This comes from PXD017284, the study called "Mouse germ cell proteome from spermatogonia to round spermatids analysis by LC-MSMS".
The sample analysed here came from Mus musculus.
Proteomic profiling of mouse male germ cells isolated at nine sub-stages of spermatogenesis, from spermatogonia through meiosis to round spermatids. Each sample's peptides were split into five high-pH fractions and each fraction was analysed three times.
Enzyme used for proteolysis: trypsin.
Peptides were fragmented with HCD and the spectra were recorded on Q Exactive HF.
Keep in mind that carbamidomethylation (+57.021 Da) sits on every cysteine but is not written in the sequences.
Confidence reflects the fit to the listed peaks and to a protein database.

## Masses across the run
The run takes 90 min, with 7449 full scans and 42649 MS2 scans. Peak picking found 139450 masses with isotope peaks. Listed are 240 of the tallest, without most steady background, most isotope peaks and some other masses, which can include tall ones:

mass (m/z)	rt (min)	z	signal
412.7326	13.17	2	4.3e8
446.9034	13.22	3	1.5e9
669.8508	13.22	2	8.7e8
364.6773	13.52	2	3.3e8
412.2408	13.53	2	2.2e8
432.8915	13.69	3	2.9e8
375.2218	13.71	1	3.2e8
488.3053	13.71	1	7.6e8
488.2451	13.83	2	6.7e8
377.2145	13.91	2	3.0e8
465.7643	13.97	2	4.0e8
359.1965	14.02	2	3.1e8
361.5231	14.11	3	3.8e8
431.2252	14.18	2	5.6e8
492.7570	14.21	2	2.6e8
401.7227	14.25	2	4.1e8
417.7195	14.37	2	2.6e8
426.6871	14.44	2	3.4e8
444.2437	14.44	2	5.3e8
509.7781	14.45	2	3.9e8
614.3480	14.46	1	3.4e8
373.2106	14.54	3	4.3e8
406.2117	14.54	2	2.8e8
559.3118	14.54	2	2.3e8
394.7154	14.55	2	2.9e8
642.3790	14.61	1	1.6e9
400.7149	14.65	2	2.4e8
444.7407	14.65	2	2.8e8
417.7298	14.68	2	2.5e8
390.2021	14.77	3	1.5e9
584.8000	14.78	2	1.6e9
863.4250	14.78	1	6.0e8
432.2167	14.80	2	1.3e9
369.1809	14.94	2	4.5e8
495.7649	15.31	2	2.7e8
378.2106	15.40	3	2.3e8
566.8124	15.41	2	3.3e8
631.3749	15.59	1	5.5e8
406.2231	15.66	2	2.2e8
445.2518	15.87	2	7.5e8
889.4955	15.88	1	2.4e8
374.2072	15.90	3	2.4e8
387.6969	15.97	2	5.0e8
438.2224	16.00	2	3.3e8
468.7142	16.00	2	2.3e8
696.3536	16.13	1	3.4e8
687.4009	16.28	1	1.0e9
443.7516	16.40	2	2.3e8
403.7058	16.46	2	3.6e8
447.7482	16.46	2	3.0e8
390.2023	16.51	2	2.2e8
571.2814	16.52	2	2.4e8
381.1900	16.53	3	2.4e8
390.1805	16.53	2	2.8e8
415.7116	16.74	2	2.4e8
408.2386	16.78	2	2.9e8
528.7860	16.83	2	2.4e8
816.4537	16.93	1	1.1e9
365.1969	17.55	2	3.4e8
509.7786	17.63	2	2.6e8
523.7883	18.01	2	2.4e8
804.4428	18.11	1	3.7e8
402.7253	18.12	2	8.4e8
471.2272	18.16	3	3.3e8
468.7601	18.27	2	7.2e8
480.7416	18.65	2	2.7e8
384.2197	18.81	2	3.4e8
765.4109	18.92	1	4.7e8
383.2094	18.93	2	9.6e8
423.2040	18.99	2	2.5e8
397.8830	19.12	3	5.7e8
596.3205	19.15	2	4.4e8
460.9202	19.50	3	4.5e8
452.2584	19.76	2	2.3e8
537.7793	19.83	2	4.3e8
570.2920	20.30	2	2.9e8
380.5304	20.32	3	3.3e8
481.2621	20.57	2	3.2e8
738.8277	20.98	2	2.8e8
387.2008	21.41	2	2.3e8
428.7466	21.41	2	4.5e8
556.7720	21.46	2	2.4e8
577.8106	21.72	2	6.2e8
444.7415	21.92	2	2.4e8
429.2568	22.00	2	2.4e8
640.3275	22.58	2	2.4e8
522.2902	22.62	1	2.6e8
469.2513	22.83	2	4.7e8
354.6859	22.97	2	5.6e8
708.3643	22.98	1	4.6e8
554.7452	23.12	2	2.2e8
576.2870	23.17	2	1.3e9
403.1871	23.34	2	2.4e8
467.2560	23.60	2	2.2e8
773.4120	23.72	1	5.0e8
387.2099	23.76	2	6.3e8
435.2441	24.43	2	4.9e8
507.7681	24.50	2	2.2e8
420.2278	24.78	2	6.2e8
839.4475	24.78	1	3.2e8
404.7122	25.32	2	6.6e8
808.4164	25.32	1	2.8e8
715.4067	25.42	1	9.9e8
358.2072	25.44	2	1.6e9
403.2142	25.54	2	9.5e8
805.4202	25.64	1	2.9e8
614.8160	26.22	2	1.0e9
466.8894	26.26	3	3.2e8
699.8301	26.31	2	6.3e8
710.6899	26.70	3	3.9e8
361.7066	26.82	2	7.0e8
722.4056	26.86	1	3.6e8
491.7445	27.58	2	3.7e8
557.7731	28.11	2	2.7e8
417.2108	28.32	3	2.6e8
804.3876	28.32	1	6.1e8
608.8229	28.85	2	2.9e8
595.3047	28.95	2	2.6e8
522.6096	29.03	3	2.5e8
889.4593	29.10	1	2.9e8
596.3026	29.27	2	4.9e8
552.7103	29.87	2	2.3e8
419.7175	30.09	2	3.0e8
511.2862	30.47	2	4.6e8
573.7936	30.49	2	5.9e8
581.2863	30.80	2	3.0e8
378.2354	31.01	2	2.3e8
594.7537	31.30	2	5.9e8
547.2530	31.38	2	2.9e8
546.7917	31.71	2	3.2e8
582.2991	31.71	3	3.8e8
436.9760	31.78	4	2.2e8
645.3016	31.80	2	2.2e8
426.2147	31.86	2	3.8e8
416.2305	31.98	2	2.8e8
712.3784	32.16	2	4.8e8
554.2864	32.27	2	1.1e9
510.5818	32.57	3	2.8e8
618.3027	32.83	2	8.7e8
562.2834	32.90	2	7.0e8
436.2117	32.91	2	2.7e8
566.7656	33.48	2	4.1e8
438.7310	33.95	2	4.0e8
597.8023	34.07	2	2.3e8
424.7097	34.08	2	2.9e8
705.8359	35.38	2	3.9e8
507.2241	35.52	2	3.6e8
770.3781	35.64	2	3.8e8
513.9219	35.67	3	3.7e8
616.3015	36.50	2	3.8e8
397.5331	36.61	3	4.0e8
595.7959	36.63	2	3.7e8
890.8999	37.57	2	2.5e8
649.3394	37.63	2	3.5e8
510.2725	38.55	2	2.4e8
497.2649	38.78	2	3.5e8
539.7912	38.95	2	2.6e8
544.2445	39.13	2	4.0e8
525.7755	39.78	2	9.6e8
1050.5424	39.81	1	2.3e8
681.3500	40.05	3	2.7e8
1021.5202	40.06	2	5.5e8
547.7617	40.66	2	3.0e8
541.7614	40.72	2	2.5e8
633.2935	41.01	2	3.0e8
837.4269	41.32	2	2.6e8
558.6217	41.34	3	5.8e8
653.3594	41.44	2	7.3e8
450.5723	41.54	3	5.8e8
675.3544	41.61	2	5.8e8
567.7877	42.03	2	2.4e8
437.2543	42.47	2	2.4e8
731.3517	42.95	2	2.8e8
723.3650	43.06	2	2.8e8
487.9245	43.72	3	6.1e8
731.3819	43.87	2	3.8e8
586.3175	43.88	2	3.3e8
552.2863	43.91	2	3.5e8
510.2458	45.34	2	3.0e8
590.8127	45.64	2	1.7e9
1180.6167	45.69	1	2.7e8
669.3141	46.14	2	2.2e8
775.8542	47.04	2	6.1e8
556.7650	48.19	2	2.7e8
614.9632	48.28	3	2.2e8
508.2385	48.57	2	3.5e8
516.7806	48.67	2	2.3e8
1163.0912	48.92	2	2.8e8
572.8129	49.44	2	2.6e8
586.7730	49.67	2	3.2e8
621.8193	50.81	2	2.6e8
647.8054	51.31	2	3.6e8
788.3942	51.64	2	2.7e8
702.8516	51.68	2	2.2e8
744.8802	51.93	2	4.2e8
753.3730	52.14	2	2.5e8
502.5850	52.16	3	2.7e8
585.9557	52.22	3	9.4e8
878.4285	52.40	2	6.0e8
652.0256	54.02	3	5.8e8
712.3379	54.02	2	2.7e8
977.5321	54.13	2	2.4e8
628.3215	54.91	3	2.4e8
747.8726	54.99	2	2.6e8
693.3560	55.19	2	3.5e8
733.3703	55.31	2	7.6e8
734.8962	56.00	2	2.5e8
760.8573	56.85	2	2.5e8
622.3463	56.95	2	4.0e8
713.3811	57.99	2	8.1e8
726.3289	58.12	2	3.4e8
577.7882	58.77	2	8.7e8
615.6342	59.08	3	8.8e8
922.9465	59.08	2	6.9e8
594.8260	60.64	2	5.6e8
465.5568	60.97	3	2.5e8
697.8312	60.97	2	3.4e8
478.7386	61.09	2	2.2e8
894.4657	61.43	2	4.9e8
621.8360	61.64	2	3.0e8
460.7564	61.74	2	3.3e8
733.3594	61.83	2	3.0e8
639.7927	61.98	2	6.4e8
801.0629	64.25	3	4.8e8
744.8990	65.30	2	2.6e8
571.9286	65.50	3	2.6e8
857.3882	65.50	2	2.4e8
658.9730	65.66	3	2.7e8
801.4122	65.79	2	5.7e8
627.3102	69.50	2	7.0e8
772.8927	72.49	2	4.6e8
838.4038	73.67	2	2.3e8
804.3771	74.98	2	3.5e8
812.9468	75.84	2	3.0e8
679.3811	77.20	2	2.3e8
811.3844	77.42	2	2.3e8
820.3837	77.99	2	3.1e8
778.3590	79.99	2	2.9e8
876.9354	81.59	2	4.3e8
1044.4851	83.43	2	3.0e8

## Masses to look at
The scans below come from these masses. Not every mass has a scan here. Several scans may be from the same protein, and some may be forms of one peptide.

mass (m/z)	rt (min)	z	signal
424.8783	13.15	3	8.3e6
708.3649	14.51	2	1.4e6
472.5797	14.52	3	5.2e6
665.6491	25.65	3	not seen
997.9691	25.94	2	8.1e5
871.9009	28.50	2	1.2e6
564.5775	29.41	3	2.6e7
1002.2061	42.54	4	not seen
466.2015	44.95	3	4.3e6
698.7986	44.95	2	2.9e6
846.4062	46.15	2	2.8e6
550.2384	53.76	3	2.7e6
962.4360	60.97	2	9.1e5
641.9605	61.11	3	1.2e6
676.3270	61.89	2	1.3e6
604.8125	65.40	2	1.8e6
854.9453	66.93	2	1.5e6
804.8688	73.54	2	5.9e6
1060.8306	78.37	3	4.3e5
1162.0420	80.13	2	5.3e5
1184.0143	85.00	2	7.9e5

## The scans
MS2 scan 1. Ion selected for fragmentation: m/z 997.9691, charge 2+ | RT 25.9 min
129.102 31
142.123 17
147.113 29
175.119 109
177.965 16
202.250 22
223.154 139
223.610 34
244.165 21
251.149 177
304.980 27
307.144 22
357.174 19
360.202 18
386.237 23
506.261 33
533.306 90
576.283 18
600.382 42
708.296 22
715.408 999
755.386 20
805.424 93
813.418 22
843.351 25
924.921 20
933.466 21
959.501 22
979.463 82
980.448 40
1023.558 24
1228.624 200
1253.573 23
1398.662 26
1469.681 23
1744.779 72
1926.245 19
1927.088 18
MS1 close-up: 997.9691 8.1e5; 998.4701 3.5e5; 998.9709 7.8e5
Best candidate: HLSSTSDDEPLSSVNHAAK
Probability correct: 90%
Lower-ranked matches: none close
Interpreted peaks: y1-H2O = 129.102 | y1 = 147.113 | a2 = 223.154 | b2 = 251.149 | y8 = 813.418 | b8 = 843.351 | b18++ = 924.921 | y10 = 1023.558 | y14 = 1469.681 | y17 = 1744.779

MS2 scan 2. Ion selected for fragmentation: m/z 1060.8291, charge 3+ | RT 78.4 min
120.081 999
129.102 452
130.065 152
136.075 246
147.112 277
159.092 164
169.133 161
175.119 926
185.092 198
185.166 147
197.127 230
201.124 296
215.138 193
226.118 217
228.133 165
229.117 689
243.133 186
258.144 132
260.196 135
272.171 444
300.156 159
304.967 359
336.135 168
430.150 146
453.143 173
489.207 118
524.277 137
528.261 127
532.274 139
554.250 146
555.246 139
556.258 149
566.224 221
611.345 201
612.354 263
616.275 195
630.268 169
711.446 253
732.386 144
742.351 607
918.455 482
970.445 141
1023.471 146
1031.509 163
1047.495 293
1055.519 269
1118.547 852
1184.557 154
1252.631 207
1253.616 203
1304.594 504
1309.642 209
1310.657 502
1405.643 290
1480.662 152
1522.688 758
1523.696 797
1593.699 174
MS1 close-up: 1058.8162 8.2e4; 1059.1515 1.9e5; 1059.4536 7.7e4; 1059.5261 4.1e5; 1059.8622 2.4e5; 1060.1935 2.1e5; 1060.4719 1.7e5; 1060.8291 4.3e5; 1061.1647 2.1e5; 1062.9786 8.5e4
Best candidate: LDTNESAKQEDILESTTDAAEWSLEVER picked at isotope +1
Probability correct: 90%
Lower-ranked matches: none close
Interpreted peaks: imm W = 159.092 | y1 = 175.119 | a2 = 201.124 | b2 = 229.117 | y4 = 532.274 | b5-H2O = 555.246 | b11++ = 616.275 | y6 = 732.386 | y7 = 918.455 | b9-NH3 = 970.445 | y18-H2O++ = 1023.471 | y8 = 1047.495 | y9 = 1118.547 | y11 = 1304.594 | y12 = 1405.643

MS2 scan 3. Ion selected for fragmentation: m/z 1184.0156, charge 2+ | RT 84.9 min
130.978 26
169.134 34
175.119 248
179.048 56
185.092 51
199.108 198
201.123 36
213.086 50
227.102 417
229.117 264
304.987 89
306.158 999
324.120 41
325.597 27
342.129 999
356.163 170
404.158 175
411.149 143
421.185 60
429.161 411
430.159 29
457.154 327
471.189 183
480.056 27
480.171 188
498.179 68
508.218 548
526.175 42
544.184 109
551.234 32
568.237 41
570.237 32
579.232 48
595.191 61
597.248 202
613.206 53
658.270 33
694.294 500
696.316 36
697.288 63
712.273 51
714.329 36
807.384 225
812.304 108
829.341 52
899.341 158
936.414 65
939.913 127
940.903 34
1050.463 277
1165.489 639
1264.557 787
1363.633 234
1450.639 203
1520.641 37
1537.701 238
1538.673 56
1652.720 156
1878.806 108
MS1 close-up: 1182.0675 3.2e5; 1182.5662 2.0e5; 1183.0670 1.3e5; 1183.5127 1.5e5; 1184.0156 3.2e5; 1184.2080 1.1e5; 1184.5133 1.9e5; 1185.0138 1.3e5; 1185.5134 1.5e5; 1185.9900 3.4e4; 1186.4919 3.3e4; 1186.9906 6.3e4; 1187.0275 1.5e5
Best candidate: no reliable match

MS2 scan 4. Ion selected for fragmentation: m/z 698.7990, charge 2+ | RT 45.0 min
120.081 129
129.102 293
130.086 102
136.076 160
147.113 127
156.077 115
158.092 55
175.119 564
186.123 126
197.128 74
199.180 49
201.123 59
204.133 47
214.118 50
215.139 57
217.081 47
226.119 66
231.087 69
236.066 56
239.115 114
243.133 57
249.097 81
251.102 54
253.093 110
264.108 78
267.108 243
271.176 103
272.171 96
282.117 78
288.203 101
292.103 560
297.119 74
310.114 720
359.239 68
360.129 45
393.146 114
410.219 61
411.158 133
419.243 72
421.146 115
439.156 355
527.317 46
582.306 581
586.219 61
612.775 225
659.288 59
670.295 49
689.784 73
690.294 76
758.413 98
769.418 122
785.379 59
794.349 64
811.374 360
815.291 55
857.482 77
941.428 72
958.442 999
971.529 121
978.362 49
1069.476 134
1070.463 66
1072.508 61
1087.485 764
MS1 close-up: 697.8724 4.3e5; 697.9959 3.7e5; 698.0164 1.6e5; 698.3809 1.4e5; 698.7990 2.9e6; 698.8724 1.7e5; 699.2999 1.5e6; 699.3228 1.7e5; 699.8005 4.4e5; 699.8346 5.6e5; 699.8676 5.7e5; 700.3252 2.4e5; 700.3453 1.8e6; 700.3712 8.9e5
Best candidate: GDHEFNDYMIR
Probability correct: 99%
Lower-ranked matches: none close
Interpreted peaks: imm F = 120.081 | imm Y = 136.076 | y1-NH3 = 158.092 | y1 = 175.119 | int. HE-CO = 239.115 | int. HE-H2O = 249.097 | int. DH = 253.093 | int. HE = 267.108 | y2-NH3 = 271.176 | a3 = 282.117 | y2 = 288.203 | b3-H2O = 292.103 | b3 = 310.114 | a4 = 411.158 | y3 = 419.243 | b4-H2O = 421.146 | b4 = 439.156 | y4 = 582.306 | b5 = 586.219 | y9++ = 612.775 | y10++ = 670.295 | y6-NH3 = 794.349 | y6 = 811.374 | b7 = 815.291 | y7 = 958.442 | b8 = 978.362 | y8-H2O = 1069.476 | y8-NH3 = 1070.463 | y8 = 1087.485

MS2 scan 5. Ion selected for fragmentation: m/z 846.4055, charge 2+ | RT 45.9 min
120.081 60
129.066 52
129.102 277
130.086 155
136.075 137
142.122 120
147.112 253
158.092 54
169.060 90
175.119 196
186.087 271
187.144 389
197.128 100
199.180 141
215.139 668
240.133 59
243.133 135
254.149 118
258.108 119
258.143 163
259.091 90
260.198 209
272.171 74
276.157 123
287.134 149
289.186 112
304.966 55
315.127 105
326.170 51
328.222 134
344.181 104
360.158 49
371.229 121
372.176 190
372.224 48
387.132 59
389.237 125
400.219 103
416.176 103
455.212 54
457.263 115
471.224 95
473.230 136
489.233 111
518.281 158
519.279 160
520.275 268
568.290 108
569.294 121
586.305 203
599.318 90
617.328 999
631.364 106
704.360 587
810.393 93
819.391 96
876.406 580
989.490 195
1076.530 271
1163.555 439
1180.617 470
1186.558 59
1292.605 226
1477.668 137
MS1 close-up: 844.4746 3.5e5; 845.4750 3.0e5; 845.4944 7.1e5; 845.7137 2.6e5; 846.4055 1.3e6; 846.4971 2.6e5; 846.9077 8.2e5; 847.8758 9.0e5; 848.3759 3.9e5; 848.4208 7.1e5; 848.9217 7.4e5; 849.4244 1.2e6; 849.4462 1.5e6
Best candidate: LTGQESSLGDSPPFEK
Probability correct: 99%
Lower-ranked matches: none close
Interpreted peaks: imm F = 120.081 | y1-H2O = 129.102 | y1-NH3 = 130.086 | y1 = 147.112 | int. GQ-CO = 158.092 | int. GQ = 186.087 | a2 = 187.144 | b2-H2O = 197.128 | b2 = 215.139 | b3-H2O = 254.149 | int. QE = 258.108 | y2-H2O = 258.143 | y2 = 276.157 | int. TGQ = 287.134 | int. GQE = 315.127 | a4 = 372.224 | b4 = 400.219 | int. TGQE = 416.176 | int. PPFE = 471.224 | y4 = 520.275 | y5-H2O = 599.318 | y5 = 617.328 | y6 = 704.360 | y7 = 819.391 | y8 = 876.406 | y9 = 989.490 | y10 = 1076.530 | y11 = 1163.555 | y12 = 1292.605 | y14 = 1477.668

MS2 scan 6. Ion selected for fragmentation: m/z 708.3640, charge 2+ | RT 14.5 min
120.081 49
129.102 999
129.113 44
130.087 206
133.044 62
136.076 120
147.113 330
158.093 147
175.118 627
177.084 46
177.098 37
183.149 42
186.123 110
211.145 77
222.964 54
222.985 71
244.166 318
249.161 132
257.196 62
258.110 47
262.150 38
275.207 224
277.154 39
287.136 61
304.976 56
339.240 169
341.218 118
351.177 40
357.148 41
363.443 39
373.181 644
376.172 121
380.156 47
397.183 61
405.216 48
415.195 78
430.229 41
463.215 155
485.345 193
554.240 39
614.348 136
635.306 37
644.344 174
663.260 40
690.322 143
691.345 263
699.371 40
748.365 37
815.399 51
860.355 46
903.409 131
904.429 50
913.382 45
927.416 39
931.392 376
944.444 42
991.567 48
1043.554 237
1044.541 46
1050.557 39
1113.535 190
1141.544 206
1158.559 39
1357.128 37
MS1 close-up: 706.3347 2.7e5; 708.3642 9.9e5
Best candidate: RTDPECTAPLKK
Probability correct: 99%
Lower-ranked matches: none close
Interpreted peaks: y1-H2O = 129.102 | a1 = 129.113 | y1-NH3 = 130.087 | imm C(cam) = 133.044 | y1 = 147.113 | y2-H2O = 257.196 | y2 = 275.207 | int. PLK = 339.240 | b3 = 373.181 | b6++ = 380.156 | y4 = 485.345 | b11++ = 635.306 | prec-H2O++ = 699.371 | b7 = 860.355 | b8-H2O = 913.382 | b8 = 931.392 | y9 = 1043.554 | a10 = 1113.535 | b10 = 1141.544 | y10 = 1158.559

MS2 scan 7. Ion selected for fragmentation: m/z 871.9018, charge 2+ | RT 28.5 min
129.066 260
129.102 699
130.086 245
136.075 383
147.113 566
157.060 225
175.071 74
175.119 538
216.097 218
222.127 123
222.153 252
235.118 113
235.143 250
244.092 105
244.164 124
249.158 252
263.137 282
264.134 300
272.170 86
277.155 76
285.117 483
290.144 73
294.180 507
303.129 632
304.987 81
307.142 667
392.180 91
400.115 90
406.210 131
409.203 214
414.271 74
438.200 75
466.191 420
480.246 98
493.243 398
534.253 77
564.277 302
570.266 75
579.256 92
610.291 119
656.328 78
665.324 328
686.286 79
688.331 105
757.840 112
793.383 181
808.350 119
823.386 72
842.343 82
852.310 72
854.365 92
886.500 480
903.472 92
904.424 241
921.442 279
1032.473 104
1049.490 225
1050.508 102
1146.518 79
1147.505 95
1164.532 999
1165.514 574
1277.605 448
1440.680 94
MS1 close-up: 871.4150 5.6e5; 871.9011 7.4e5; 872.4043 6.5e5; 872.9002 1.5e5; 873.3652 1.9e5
Best candidate: SSQYLN[Deamidated]QQQTASVCK
Probability correct: 99%
Lower-ranked matches: none close
Interpreted peaks: y1-H2O = 129.102 | y1-NH3 = 130.086 | imm Y = 136.075 | y1 = 147.113 | b2-H2O = 157.060 | b2 = 175.071 | int. SQ = 216.097 | int. N[Deamidated]Q = 244.092 | int. YL-CO = 249.158 | int. YL = 277.155 | b3-H2O = 285.117 | b3 = 303.129 | y2 = 307.142 | int. YLN[Deamidated] = 392.180 | y3 = 406.210 | b4 = 466.191 | y4 = 493.243 | y5 = 564.277 | y6 = 665.324 | y7 = 793.383 | y8-NH3 = 904.424 | y8 = 921.442 | y9-NH3 = 1032.473 | y9 = 1049.490 | y10-H2O = 1146.518 | y10-NH3 = 1147.505 | y10 = 1164.532 | y11 = 1277.605 | y12 = 1440.680

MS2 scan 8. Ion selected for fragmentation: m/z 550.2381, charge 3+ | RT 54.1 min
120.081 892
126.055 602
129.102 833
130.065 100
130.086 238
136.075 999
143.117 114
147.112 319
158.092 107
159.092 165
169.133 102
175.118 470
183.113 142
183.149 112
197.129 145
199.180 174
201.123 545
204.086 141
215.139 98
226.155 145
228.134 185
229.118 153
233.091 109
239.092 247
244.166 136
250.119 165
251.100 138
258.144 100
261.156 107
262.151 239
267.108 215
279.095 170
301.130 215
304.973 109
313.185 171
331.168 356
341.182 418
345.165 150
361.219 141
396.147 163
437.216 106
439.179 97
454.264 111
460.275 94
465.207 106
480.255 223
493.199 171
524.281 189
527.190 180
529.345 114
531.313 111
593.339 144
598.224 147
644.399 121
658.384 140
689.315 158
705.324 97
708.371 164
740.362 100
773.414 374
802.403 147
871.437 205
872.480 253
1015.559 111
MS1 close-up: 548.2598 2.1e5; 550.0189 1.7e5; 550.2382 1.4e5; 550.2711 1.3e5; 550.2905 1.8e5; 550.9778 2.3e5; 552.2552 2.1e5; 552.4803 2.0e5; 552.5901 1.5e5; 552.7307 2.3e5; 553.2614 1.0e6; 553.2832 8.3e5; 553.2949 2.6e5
Best candidate: HEEMAQAFEEWNK
Probability correct: 99%
Lower-ranked matches: none close
Interpreted peaks: imm F = 120.081 | y1-H2O = 129.102 | y1-NH3 = 130.086 | y1 = 147.112 | imm W = 159.092 | y2 = 261.156 | b2 = 267.108 | b3 = 396.147 | b4 = 527.190 | b5 = 598.224 | y5 = 705.324

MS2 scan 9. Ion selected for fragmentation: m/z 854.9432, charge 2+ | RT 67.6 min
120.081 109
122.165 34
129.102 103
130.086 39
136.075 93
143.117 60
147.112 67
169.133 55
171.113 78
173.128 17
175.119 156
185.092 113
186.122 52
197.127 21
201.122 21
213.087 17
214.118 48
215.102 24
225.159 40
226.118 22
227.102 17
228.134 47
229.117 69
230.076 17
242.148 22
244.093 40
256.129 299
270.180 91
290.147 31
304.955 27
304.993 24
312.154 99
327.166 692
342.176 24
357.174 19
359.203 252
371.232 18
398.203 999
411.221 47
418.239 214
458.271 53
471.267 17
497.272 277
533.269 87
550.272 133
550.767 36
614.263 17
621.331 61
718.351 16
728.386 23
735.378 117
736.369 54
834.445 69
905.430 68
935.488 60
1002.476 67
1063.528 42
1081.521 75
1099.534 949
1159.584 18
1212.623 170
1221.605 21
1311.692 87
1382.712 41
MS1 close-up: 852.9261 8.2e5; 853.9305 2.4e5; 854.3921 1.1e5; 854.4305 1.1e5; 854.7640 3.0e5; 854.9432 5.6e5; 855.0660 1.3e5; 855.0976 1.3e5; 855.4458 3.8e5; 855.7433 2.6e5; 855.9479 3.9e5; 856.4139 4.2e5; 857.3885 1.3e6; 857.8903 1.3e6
Best candidate: [Acetyl]-AAAAAVIPPSGLDDGVSR
Probability correct: 99%
Lower-ranked matches: none close
Interpreted peaks: int. AV-CO = 143.117 | int. AV = 171.113 | y1 = 175.119 | b2 = 185.092 | int. LD-CO = 201.122 | int. AAA = 214.118 | a3 = 228.134 | int. LD = 229.117 | int. AAV = 242.148 | b3 = 256.129 | b4 = 327.166 | b5 = 398.203 | y4 = 418.239 | b6 = 497.272 | y5 = 533.269 | y11++ = 550.272 | y9 = 905.430 | y10 = 1002.476 | y11-H2O = 1081.521 | y11 = 1099.534 | y12 = 1212.623 | y13 = 1311.692

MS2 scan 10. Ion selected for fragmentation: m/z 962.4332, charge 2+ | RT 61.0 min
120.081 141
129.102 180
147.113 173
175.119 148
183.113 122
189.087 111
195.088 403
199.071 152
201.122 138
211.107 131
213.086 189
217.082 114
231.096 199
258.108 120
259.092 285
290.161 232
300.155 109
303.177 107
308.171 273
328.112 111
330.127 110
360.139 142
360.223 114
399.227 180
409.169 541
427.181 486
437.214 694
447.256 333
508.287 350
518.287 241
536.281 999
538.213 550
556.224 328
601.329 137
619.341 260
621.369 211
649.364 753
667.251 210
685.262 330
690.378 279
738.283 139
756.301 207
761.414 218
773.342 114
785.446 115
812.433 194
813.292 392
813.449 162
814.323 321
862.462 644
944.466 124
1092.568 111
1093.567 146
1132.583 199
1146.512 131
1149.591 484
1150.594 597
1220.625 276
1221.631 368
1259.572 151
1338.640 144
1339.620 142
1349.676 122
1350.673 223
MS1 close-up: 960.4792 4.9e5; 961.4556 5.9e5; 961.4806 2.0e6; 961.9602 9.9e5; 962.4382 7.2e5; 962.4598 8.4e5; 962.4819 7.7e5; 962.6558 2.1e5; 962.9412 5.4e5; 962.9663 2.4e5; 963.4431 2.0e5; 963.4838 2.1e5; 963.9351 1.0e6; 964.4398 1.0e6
Best candidate: no confident match

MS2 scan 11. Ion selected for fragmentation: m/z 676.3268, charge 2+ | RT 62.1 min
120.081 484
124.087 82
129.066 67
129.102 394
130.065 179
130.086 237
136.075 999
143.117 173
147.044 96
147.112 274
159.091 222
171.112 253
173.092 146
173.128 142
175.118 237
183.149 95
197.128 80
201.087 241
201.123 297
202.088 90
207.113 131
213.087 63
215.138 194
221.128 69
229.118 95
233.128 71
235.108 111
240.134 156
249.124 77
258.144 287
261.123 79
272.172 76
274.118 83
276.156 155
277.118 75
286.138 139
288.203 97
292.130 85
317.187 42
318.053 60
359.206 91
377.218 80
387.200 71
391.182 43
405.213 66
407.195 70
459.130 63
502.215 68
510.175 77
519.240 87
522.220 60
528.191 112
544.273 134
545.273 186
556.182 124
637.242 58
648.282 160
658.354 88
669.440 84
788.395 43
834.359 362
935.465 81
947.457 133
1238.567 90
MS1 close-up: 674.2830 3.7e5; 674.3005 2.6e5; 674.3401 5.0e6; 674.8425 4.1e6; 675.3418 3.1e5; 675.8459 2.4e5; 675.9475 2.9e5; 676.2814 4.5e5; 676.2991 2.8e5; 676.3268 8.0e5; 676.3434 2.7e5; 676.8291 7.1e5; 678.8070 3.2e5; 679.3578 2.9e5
Best candidate: IGSFIWEQDEK
Probability correct: 99%
Lower-ranked matches: none close
Interpreted peaks: imm F = 120.081 | y1-H2O = 129.102 | y1-NH3 = 130.086 | a2 = 143.117 | y1 = 147.112 | imm W = 159.091 | b2 = 171.112 | b3-H2O = 240.134 | b3 = 258.144 | int. GSF-H2O = 274.118 | y2 = 276.156 | int. GSF = 292.130 | a4 = 377.218 | b4-H2O = 387.200 | y3 = 391.182 | b4 = 405.213 | y4-NH3 = 502.215 | y4 = 519.240 | y5 = 648.282 | y6 = 834.359 | y10 = 1238.567

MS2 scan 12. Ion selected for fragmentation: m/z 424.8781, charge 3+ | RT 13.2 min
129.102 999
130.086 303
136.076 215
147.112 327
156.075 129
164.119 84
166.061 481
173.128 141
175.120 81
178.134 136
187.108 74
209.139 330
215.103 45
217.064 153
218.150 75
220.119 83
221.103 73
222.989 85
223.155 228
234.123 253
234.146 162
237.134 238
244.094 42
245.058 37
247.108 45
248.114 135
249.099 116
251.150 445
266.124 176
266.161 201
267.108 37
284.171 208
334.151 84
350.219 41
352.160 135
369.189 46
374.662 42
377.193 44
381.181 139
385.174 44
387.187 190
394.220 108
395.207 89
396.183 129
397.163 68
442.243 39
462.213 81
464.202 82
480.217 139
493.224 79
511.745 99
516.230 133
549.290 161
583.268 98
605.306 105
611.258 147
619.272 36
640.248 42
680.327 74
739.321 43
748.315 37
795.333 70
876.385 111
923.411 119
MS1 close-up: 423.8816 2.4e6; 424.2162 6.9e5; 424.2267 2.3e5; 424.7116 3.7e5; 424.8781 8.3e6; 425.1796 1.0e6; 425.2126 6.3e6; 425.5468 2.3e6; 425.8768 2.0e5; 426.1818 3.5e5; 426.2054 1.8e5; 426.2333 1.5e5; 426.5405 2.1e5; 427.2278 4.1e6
Best candidate: IHVDQMHQHK
Probability correct: 99%
Lower-ranked matches: none close
Interpreted peaks: y1-H2O = 129.102 | y1-NH3 = 130.086 | y1 = 147.112 | a2 = 223.155 | b2 = 251.150 | y2-H2O = 266.161 | y2 = 284.171 | b3 = 350.219 | int. HVD = 352.160 | y9+++ = 387.187 | y3-H2O = 394.220 | y3-NH3 = 395.207 | y6-NH3++ = 396.183 | int. QMH = 397.163 | y7++ = 462.213 | int. HVDQ = 480.217 | y8++ = 511.745 | y4 = 549.290 | y5 = 680.327 | y7 = 923.411

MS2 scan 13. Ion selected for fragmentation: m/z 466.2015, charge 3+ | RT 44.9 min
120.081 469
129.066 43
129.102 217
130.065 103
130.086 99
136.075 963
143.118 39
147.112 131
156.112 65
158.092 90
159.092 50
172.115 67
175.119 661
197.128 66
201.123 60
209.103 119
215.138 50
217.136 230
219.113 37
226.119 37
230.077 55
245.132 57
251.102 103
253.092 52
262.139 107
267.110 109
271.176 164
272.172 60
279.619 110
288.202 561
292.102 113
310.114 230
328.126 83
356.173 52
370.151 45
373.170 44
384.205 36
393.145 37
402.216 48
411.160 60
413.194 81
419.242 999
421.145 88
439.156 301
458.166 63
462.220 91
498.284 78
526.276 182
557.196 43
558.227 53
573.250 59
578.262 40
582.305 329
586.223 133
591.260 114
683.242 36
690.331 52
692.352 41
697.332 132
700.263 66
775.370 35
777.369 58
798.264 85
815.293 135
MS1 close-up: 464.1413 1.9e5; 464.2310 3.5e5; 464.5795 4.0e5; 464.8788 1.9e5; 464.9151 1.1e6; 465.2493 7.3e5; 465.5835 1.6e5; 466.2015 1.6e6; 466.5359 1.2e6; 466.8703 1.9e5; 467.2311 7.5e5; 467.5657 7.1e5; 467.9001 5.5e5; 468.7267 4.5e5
The same neutral mass as scan 4, at another charge and at about the same time. The peaks in common include that scan's b3, b4, b5, b7, y1, y2, y3 and y4.
Best candidate: GDHEFNDYMIR
Probability correct: 99%
Lower-ranked matches: none close
Interpreted peaks: imm F = 120.081 | imm Y = 136.075 | y1-NH3 = 158.092 | y1 = 175.119 | int. MI-CO = 217.136 | int. ND = 230.077 | int. MI = 245.132 | int. DH = 253.092 | int. HE = 267.110 | y2-NH3 = 271.176 | y2 = 288.202 | b3-H2O = 292.102 | b3 = 310.114 | y3-NH3 = 402.216 | a4 = 411.160 | y3 = 419.242 | b4-H2O = 421.145 | b4 = 439.156 | a5 = 558.227 | y4 = 582.305 | b5 = 586.223 | b6-NH3 = 683.242 | y5 = 697.332 | b6 = 700.263 | b7-NH3 = 798.264 | b7 = 815.293

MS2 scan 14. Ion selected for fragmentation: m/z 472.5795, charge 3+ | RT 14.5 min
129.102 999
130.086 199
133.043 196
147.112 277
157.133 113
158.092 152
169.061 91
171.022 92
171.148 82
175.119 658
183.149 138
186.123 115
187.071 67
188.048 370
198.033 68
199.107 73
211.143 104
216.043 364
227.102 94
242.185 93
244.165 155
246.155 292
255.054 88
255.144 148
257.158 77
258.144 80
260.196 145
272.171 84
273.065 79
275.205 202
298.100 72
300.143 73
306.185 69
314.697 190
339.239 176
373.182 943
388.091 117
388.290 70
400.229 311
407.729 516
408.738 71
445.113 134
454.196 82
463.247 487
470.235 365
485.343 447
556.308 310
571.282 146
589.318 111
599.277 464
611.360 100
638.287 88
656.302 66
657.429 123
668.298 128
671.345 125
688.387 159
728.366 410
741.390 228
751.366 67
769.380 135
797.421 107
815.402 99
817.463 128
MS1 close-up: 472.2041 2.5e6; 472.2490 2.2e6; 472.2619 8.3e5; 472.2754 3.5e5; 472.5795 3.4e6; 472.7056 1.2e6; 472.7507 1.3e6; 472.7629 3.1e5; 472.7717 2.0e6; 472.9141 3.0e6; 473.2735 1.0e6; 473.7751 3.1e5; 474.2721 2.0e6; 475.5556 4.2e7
Same neutral mass as scan 6, at another charge and at about the same time. The peaks in common include scan 6's b3, y1, y2 and y4.
Best candidate: RTDPECTAPLKK
Probability correct: 99%
Lower-ranked matches: none close
Interpreted peaks: y1-H2O = 129.102 | y1-NH3 = 130.086 | imm C(cam) = 133.043 | y1 = 147.112 | y2 = 275.205 | b5++ = 300.143 | int. PLK = 339.239 | b3 = 373.182 | y3 = 388.290 | y7-H2O++ = 400.229 | b4 = 470.235 | y4 = 485.343 | y10-NH3++ = 571.282 | b5 = 599.277 | y6 = 657.429 | y7 = 817.463

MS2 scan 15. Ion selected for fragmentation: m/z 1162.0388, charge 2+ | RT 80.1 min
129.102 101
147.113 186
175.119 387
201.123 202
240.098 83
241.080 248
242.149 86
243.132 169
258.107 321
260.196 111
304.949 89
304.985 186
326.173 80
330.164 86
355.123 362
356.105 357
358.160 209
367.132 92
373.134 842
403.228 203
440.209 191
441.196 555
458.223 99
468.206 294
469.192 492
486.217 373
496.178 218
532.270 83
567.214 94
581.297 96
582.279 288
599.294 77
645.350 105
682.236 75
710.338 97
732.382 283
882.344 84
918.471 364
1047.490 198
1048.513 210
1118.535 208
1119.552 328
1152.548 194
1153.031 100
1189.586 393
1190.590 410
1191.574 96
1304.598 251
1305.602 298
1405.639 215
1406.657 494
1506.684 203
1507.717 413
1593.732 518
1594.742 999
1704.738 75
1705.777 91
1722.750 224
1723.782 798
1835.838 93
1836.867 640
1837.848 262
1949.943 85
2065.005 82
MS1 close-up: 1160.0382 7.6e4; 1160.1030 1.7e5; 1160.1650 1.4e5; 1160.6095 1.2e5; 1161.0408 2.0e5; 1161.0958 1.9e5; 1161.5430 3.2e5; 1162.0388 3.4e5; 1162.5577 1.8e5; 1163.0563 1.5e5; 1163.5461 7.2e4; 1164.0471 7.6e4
Best candidate: QEDILESTTDAAEWSLEVER picked at isotope +2
Probability correct: 99%
Lower-ranked matches: none close
Interpreted peaks: y1 = 175.119 | int. SL = 201.123 | b2-H2O = 240.098 | b2-NH3 = 241.080 | int. LE = 243.132 | b2 = 258.107 | int. LES = 330.164 | b3-H2O = 355.123 | b3-NH3 = 356.105 | int. EDI = 358.160 | b3 = 373.134 | y3 = 403.228 | a4 = 458.223 | b4-H2O = 468.206 | b4-NH3 = 469.192 | b4 = 486.217 | y4 = 532.270 | b5-H2O = 581.297 | b5-NH3 = 582.279 | b5 = 599.294 | y5 = 645.350 | b6-H2O = 710.338 | y6 = 732.382 | y7 = 918.471 | y8 = 1047.490 | y9 = 1118.535 | prec-NH3++ = 1152.548 | y10 = 1189.586 | y10 13C = 1190.590 | y11 = 1304.598 | y11 13C = 1305.602 | y12 = 1405.639 | y13 = 1506.684 | y14 = 1593.732 | y14 13C = 1594.742 | y15-H2O = 1704.738 | y15-NH3 = 1705.777 | y15 = 1722.750 | y16 = 1835.838

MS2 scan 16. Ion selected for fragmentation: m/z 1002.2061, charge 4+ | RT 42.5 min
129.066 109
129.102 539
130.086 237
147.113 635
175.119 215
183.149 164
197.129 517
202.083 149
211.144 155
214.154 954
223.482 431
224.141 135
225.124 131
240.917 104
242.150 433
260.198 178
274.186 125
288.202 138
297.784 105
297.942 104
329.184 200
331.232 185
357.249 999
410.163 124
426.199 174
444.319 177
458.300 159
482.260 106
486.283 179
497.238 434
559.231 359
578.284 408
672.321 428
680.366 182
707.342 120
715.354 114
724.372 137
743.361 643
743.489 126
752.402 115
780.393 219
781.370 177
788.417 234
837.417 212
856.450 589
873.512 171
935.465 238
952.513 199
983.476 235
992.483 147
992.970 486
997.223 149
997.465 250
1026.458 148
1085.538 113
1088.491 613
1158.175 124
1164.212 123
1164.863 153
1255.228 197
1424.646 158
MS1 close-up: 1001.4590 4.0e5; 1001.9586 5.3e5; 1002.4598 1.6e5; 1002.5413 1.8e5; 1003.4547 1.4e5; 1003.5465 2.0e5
Best candidate: QLSNANIGQSPHTDDHSDTDHEEDRDNQQFLTPIK picked at isotope +3
Probability correct: 85%
Lower-ranked matches: none close
Interpreted peaks: y1-H2O = 129.102 | y1-NH3 = 130.086 | y1 = 147.113 | int. PI-CO = 183.149 | int. SN = 202.083 | int. PI = 211.144 | a2 = 214.154 | b2-H2O = 224.141 | b2-NH3 = 225.124 | b2 = 242.150 | y2 = 260.198 | b3 = 329.184 | y3 = 357.249 | b4-NH3 = 426.199 | y4 = 458.300 | b5-NH3 = 497.238 | y14+++ = 578.284 | y11++ = 680.366 | b7-NH3 = 724.372 | b8-H2O = 780.393 | b8-NH3 = 781.370 | y15++ = 935.465 | y16++ = 992.970 | y26+++ = 1026.458

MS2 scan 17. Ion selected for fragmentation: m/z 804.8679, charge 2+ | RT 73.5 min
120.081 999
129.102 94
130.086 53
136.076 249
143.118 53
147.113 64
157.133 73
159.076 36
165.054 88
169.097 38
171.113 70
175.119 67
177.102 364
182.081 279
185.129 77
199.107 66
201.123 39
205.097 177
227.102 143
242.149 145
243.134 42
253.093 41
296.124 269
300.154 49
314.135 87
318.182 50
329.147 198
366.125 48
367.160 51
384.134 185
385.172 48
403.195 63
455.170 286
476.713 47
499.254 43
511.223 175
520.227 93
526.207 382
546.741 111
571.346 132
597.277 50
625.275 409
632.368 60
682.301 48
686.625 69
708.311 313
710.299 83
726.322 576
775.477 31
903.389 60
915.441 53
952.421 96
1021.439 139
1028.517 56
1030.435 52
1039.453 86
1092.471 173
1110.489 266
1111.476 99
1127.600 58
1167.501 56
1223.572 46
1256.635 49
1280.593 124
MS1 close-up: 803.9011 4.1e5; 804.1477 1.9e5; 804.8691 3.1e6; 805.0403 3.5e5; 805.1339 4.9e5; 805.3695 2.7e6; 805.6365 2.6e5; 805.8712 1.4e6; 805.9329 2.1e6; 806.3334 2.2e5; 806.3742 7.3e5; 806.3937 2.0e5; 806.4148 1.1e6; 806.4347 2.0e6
Best candidate: DMHAAVTPESAIGFY
Probability correct: 99%
Lower-ranked matches: none close
Interpreted peaks: imm F = 120.081 | imm Y = 136.076 | int. AV-CO = 143.118 | int. AI-CO = 157.133 | int. SA = 159.076 | int. AV = 171.113 | int. GF-CO = 177.102 | y1 = 182.081 | int. AI = 185.129 | int. TP = 199.107 | int. VT = 201.123 | int. GF = 205.097 | int. PE = 227.102 | int. AAV = 242.149 | int. PES-H2O = 296.124 | int. PES = 314.135 | int. IGF = 318.182 | y2 = 329.147 | b3-H2O = 366.125 | b3 = 384.134 | int. PESA = 385.172 | b4 = 455.170 | b9++ = 476.713 | y4 = 499.254 | b10-H2O++ = 511.223 | b10++ = 520.227 | b5 = 526.207 | b11-H2O++ = 546.741 | a6 = 597.277 | b6 = 625.275 | b7-H2O = 708.311 | b7 = 726.322 | b9 = 952.421 | b10-H2O = 1021.439 | b10 = 1039.453 | b11-H2O = 1092.471 | b11 = 1110.489 | b12 = 1223.572 | b13 = 1280.593

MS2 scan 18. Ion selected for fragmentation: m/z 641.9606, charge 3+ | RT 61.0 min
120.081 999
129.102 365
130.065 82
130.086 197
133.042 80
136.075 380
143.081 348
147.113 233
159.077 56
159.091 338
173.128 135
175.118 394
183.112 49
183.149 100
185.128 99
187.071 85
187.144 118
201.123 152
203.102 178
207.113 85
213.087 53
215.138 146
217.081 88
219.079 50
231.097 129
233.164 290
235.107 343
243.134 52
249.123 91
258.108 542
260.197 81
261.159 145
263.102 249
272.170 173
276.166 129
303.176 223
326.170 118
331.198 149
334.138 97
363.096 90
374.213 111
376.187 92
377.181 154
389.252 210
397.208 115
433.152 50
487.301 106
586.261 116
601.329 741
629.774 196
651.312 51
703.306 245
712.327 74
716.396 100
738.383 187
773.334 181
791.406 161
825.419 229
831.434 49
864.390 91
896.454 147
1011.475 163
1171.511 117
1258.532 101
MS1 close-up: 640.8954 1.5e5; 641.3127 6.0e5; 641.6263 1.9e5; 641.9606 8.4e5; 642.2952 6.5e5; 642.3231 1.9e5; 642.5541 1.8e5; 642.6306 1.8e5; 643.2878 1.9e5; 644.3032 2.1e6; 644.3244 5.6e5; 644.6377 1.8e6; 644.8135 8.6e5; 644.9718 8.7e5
Best candidate: AADFLFSCDASHPDTLR picked at isotope +1
Probability correct: 99%
Lower-ranked matches: none close
Interpreted peaks: imm F = 120.081 | imm C(cam) = 133.042 | b2 = 143.081 | int. AS = 159.077 | y1 = 175.118 | int. AD = 187.071 | int. TL-CO = 187.144 | int. FS-CO = 207.113 | int. PD = 213.087 | int. TL = 215.138 | int. DT = 217.081 | int. FL-CO = 233.164 | int. FS = 235.107 | b3 = 258.108 | int. FL = 261.159 | int. DF = 263.102 | int. ADF = 334.138 | int. SCD = 363.096 | int. DFL = 376.187 | y3 = 389.252 | y10++ = 586.261 | y5 = 601.329 | y11++ = 629.774 | y12++ = 703.306 | y6 = 738.383 | y7 = 825.419 | y8 = 896.454 | y9 = 1011.475 | y10 = 1171.511 | y11 = 1258.532

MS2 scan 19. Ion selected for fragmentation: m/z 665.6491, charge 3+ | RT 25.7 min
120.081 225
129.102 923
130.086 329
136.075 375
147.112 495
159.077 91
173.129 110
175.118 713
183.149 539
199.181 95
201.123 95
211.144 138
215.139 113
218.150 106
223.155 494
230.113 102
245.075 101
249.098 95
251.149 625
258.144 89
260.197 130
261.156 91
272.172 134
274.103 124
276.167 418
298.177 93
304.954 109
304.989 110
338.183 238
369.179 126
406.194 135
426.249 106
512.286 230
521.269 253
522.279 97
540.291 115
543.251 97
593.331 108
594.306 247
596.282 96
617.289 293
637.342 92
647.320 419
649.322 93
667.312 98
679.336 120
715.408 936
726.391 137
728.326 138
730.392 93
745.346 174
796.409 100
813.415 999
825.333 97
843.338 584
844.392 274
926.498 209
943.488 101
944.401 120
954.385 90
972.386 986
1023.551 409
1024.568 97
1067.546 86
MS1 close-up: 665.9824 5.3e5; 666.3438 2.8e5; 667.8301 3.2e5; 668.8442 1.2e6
The same neutral mass as scan 1, at another charge and at about the same time. The peaks in common include scan 1's b2, b8, y1, y8 and y10.
Best candidate: HLSSTSDDEPLSSVNHAAK
Probability correct: 99%
Lower-ranked matches: none close
Interpreted peaks: y1-H2O = 129.102 | y1-NH3 = 130.086 | y1 = 147.112 | int. PL-CO = 183.149 | y2-NH3 = 201.123 | int. PL = 211.144 | y2 = 218.150 | a2 = 223.155 | int. DE = 245.075 | b2 = 251.149 | int. PLS = 298.177 | b3 = 338.183 | y4 = 426.249 | y10++ = 512.286 | y5 = 540.291 | y7 = 726.391 | b7 = 728.326 | y8-NH3 = 796.409 | y8 = 813.415 | b8-H2O = 825.333 | b8 = 843.338 | y9 = 926.498 | b9-H2O = 954.385 | b9 = 972.386 | y10 = 1023.551

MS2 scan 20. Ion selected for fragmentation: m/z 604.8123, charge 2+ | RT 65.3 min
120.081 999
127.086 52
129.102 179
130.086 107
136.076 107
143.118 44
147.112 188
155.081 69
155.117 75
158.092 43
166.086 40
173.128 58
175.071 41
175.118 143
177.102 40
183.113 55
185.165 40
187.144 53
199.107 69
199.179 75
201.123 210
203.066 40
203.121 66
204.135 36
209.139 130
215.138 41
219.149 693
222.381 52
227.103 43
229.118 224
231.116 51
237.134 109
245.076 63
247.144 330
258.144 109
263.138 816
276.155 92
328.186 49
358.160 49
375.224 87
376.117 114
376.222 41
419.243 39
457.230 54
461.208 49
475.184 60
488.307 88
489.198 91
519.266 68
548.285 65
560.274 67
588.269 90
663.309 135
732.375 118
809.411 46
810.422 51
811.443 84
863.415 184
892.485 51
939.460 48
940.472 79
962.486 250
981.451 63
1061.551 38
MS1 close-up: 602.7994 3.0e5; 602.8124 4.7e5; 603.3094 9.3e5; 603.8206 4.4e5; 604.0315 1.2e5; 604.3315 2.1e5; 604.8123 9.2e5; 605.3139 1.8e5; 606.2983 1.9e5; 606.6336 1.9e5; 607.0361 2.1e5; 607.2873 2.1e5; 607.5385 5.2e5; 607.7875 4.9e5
Best candidate: FVVMEDLVEK
Probability correct: 99%
Lower-ranked matches: none close
Interpreted peaks: imm F = 120.081 | y1-H2O = 129.102 | y1-NH3 = 130.086 | y1 = 147.112 | int. DL-CO = 201.123 | int. VM-CO = 203.121 | a2 = 219.149 | int. DL = 229.118 | int. VM = 231.116 | int. ED = 245.076 | b2 = 247.144 | y2-H2O = 258.144 | y2 = 276.155 | int. DLV = 328.186 | int. EDL = 358.160 | y3 = 375.224 | int. MED = 376.117 | int. EDLV = 457.230 | int. VMED = 475.184 | y4 = 488.307 | int. MEDL = 489.198 | y6 = 732.375 | y7 = 863.415 | y8 = 962.486 | y9 = 1061.551

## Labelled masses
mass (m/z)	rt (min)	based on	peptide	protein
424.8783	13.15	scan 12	IHVDQMHQHK	Ift57
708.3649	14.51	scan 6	RTDPECTAPLKK	Cmtr1
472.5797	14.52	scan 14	RTDPECTAPLKK	Cmtr1
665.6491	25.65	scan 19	HLSSTSDDEPLSSVNHAAK	Cmtr1
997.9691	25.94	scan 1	HLSSTSDDEPLSSVNHAAK	Cmtr1
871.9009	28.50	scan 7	SSQYLN[Deamidated]QQQTASVCK	Parg
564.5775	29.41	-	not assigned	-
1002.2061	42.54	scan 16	QLSNANIGQSPHTDDHSDTDHEEDRDNQQFLTPIK picked at isotope +3	Parg
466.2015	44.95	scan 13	GDHEFNDYMIR	Cmtr1
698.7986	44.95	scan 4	GDHEFNDYMIR	Cmtr1
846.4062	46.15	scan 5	LTGQESSLGDSPPFEK	Parg
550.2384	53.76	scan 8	HEEMAQAFEEWNK	Pgd
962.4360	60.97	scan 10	not assigned	-
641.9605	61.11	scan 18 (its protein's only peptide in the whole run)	AADFLFSCDASHPDTLR picked at isotope +1	Terb2 (rests on one peptide)
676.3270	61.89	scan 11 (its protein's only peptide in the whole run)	IGSFIWEQDEK	Terb2 (rests on one peptide)
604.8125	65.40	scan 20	FVVMEDLVEK	Ift57
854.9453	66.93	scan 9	[Acetyl]-AAAAAVIPPSGLDDGVSR	Ift57
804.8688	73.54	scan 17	DMHAAVTPESAIGFY	Ift57
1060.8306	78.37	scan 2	LDTNESAKQEDILESTTDAAEWSLEVER picked at isotope +1	Ift57
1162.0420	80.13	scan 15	QEDILESTTDAAEWSLEVER picked at isotope +2	Ift57
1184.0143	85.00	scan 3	not assigned	-

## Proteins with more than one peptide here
- Scans 1, 4, 6, 13, 14 and 19: 3 peptides of Cap-specific mRNA (nucleoside-2'-O-)-methyltransferase 1 (Cmtr1, Q9DBC3). These scans cover residues 4-15, 25-43 and 487-497 of its 837 residues.
- Scans 2, 9, 12, 15, 17 and 20: 6 peptides of Intraflagellar transport protein 57 homolog (Ift57, Q8BXG3). These scans cover residues 2-19, 41-50, 218-245, 263-272 and 415-429 of its 429 residues.
- Scans 5, 7 and 16: 3 peptides of Poly(ADP-ribose) glycohydrolase (Parg, O88622). These scans cover residues 140-154, 179-213 and 276-291 of its 969 residues.
- Scans 11 and 18: 2 peptides of Telomere repeats-binding bouquet formation protein 2 (Terb2, Q9D494). These scans cover residues 33-49 and 101-111 of its 218 residues.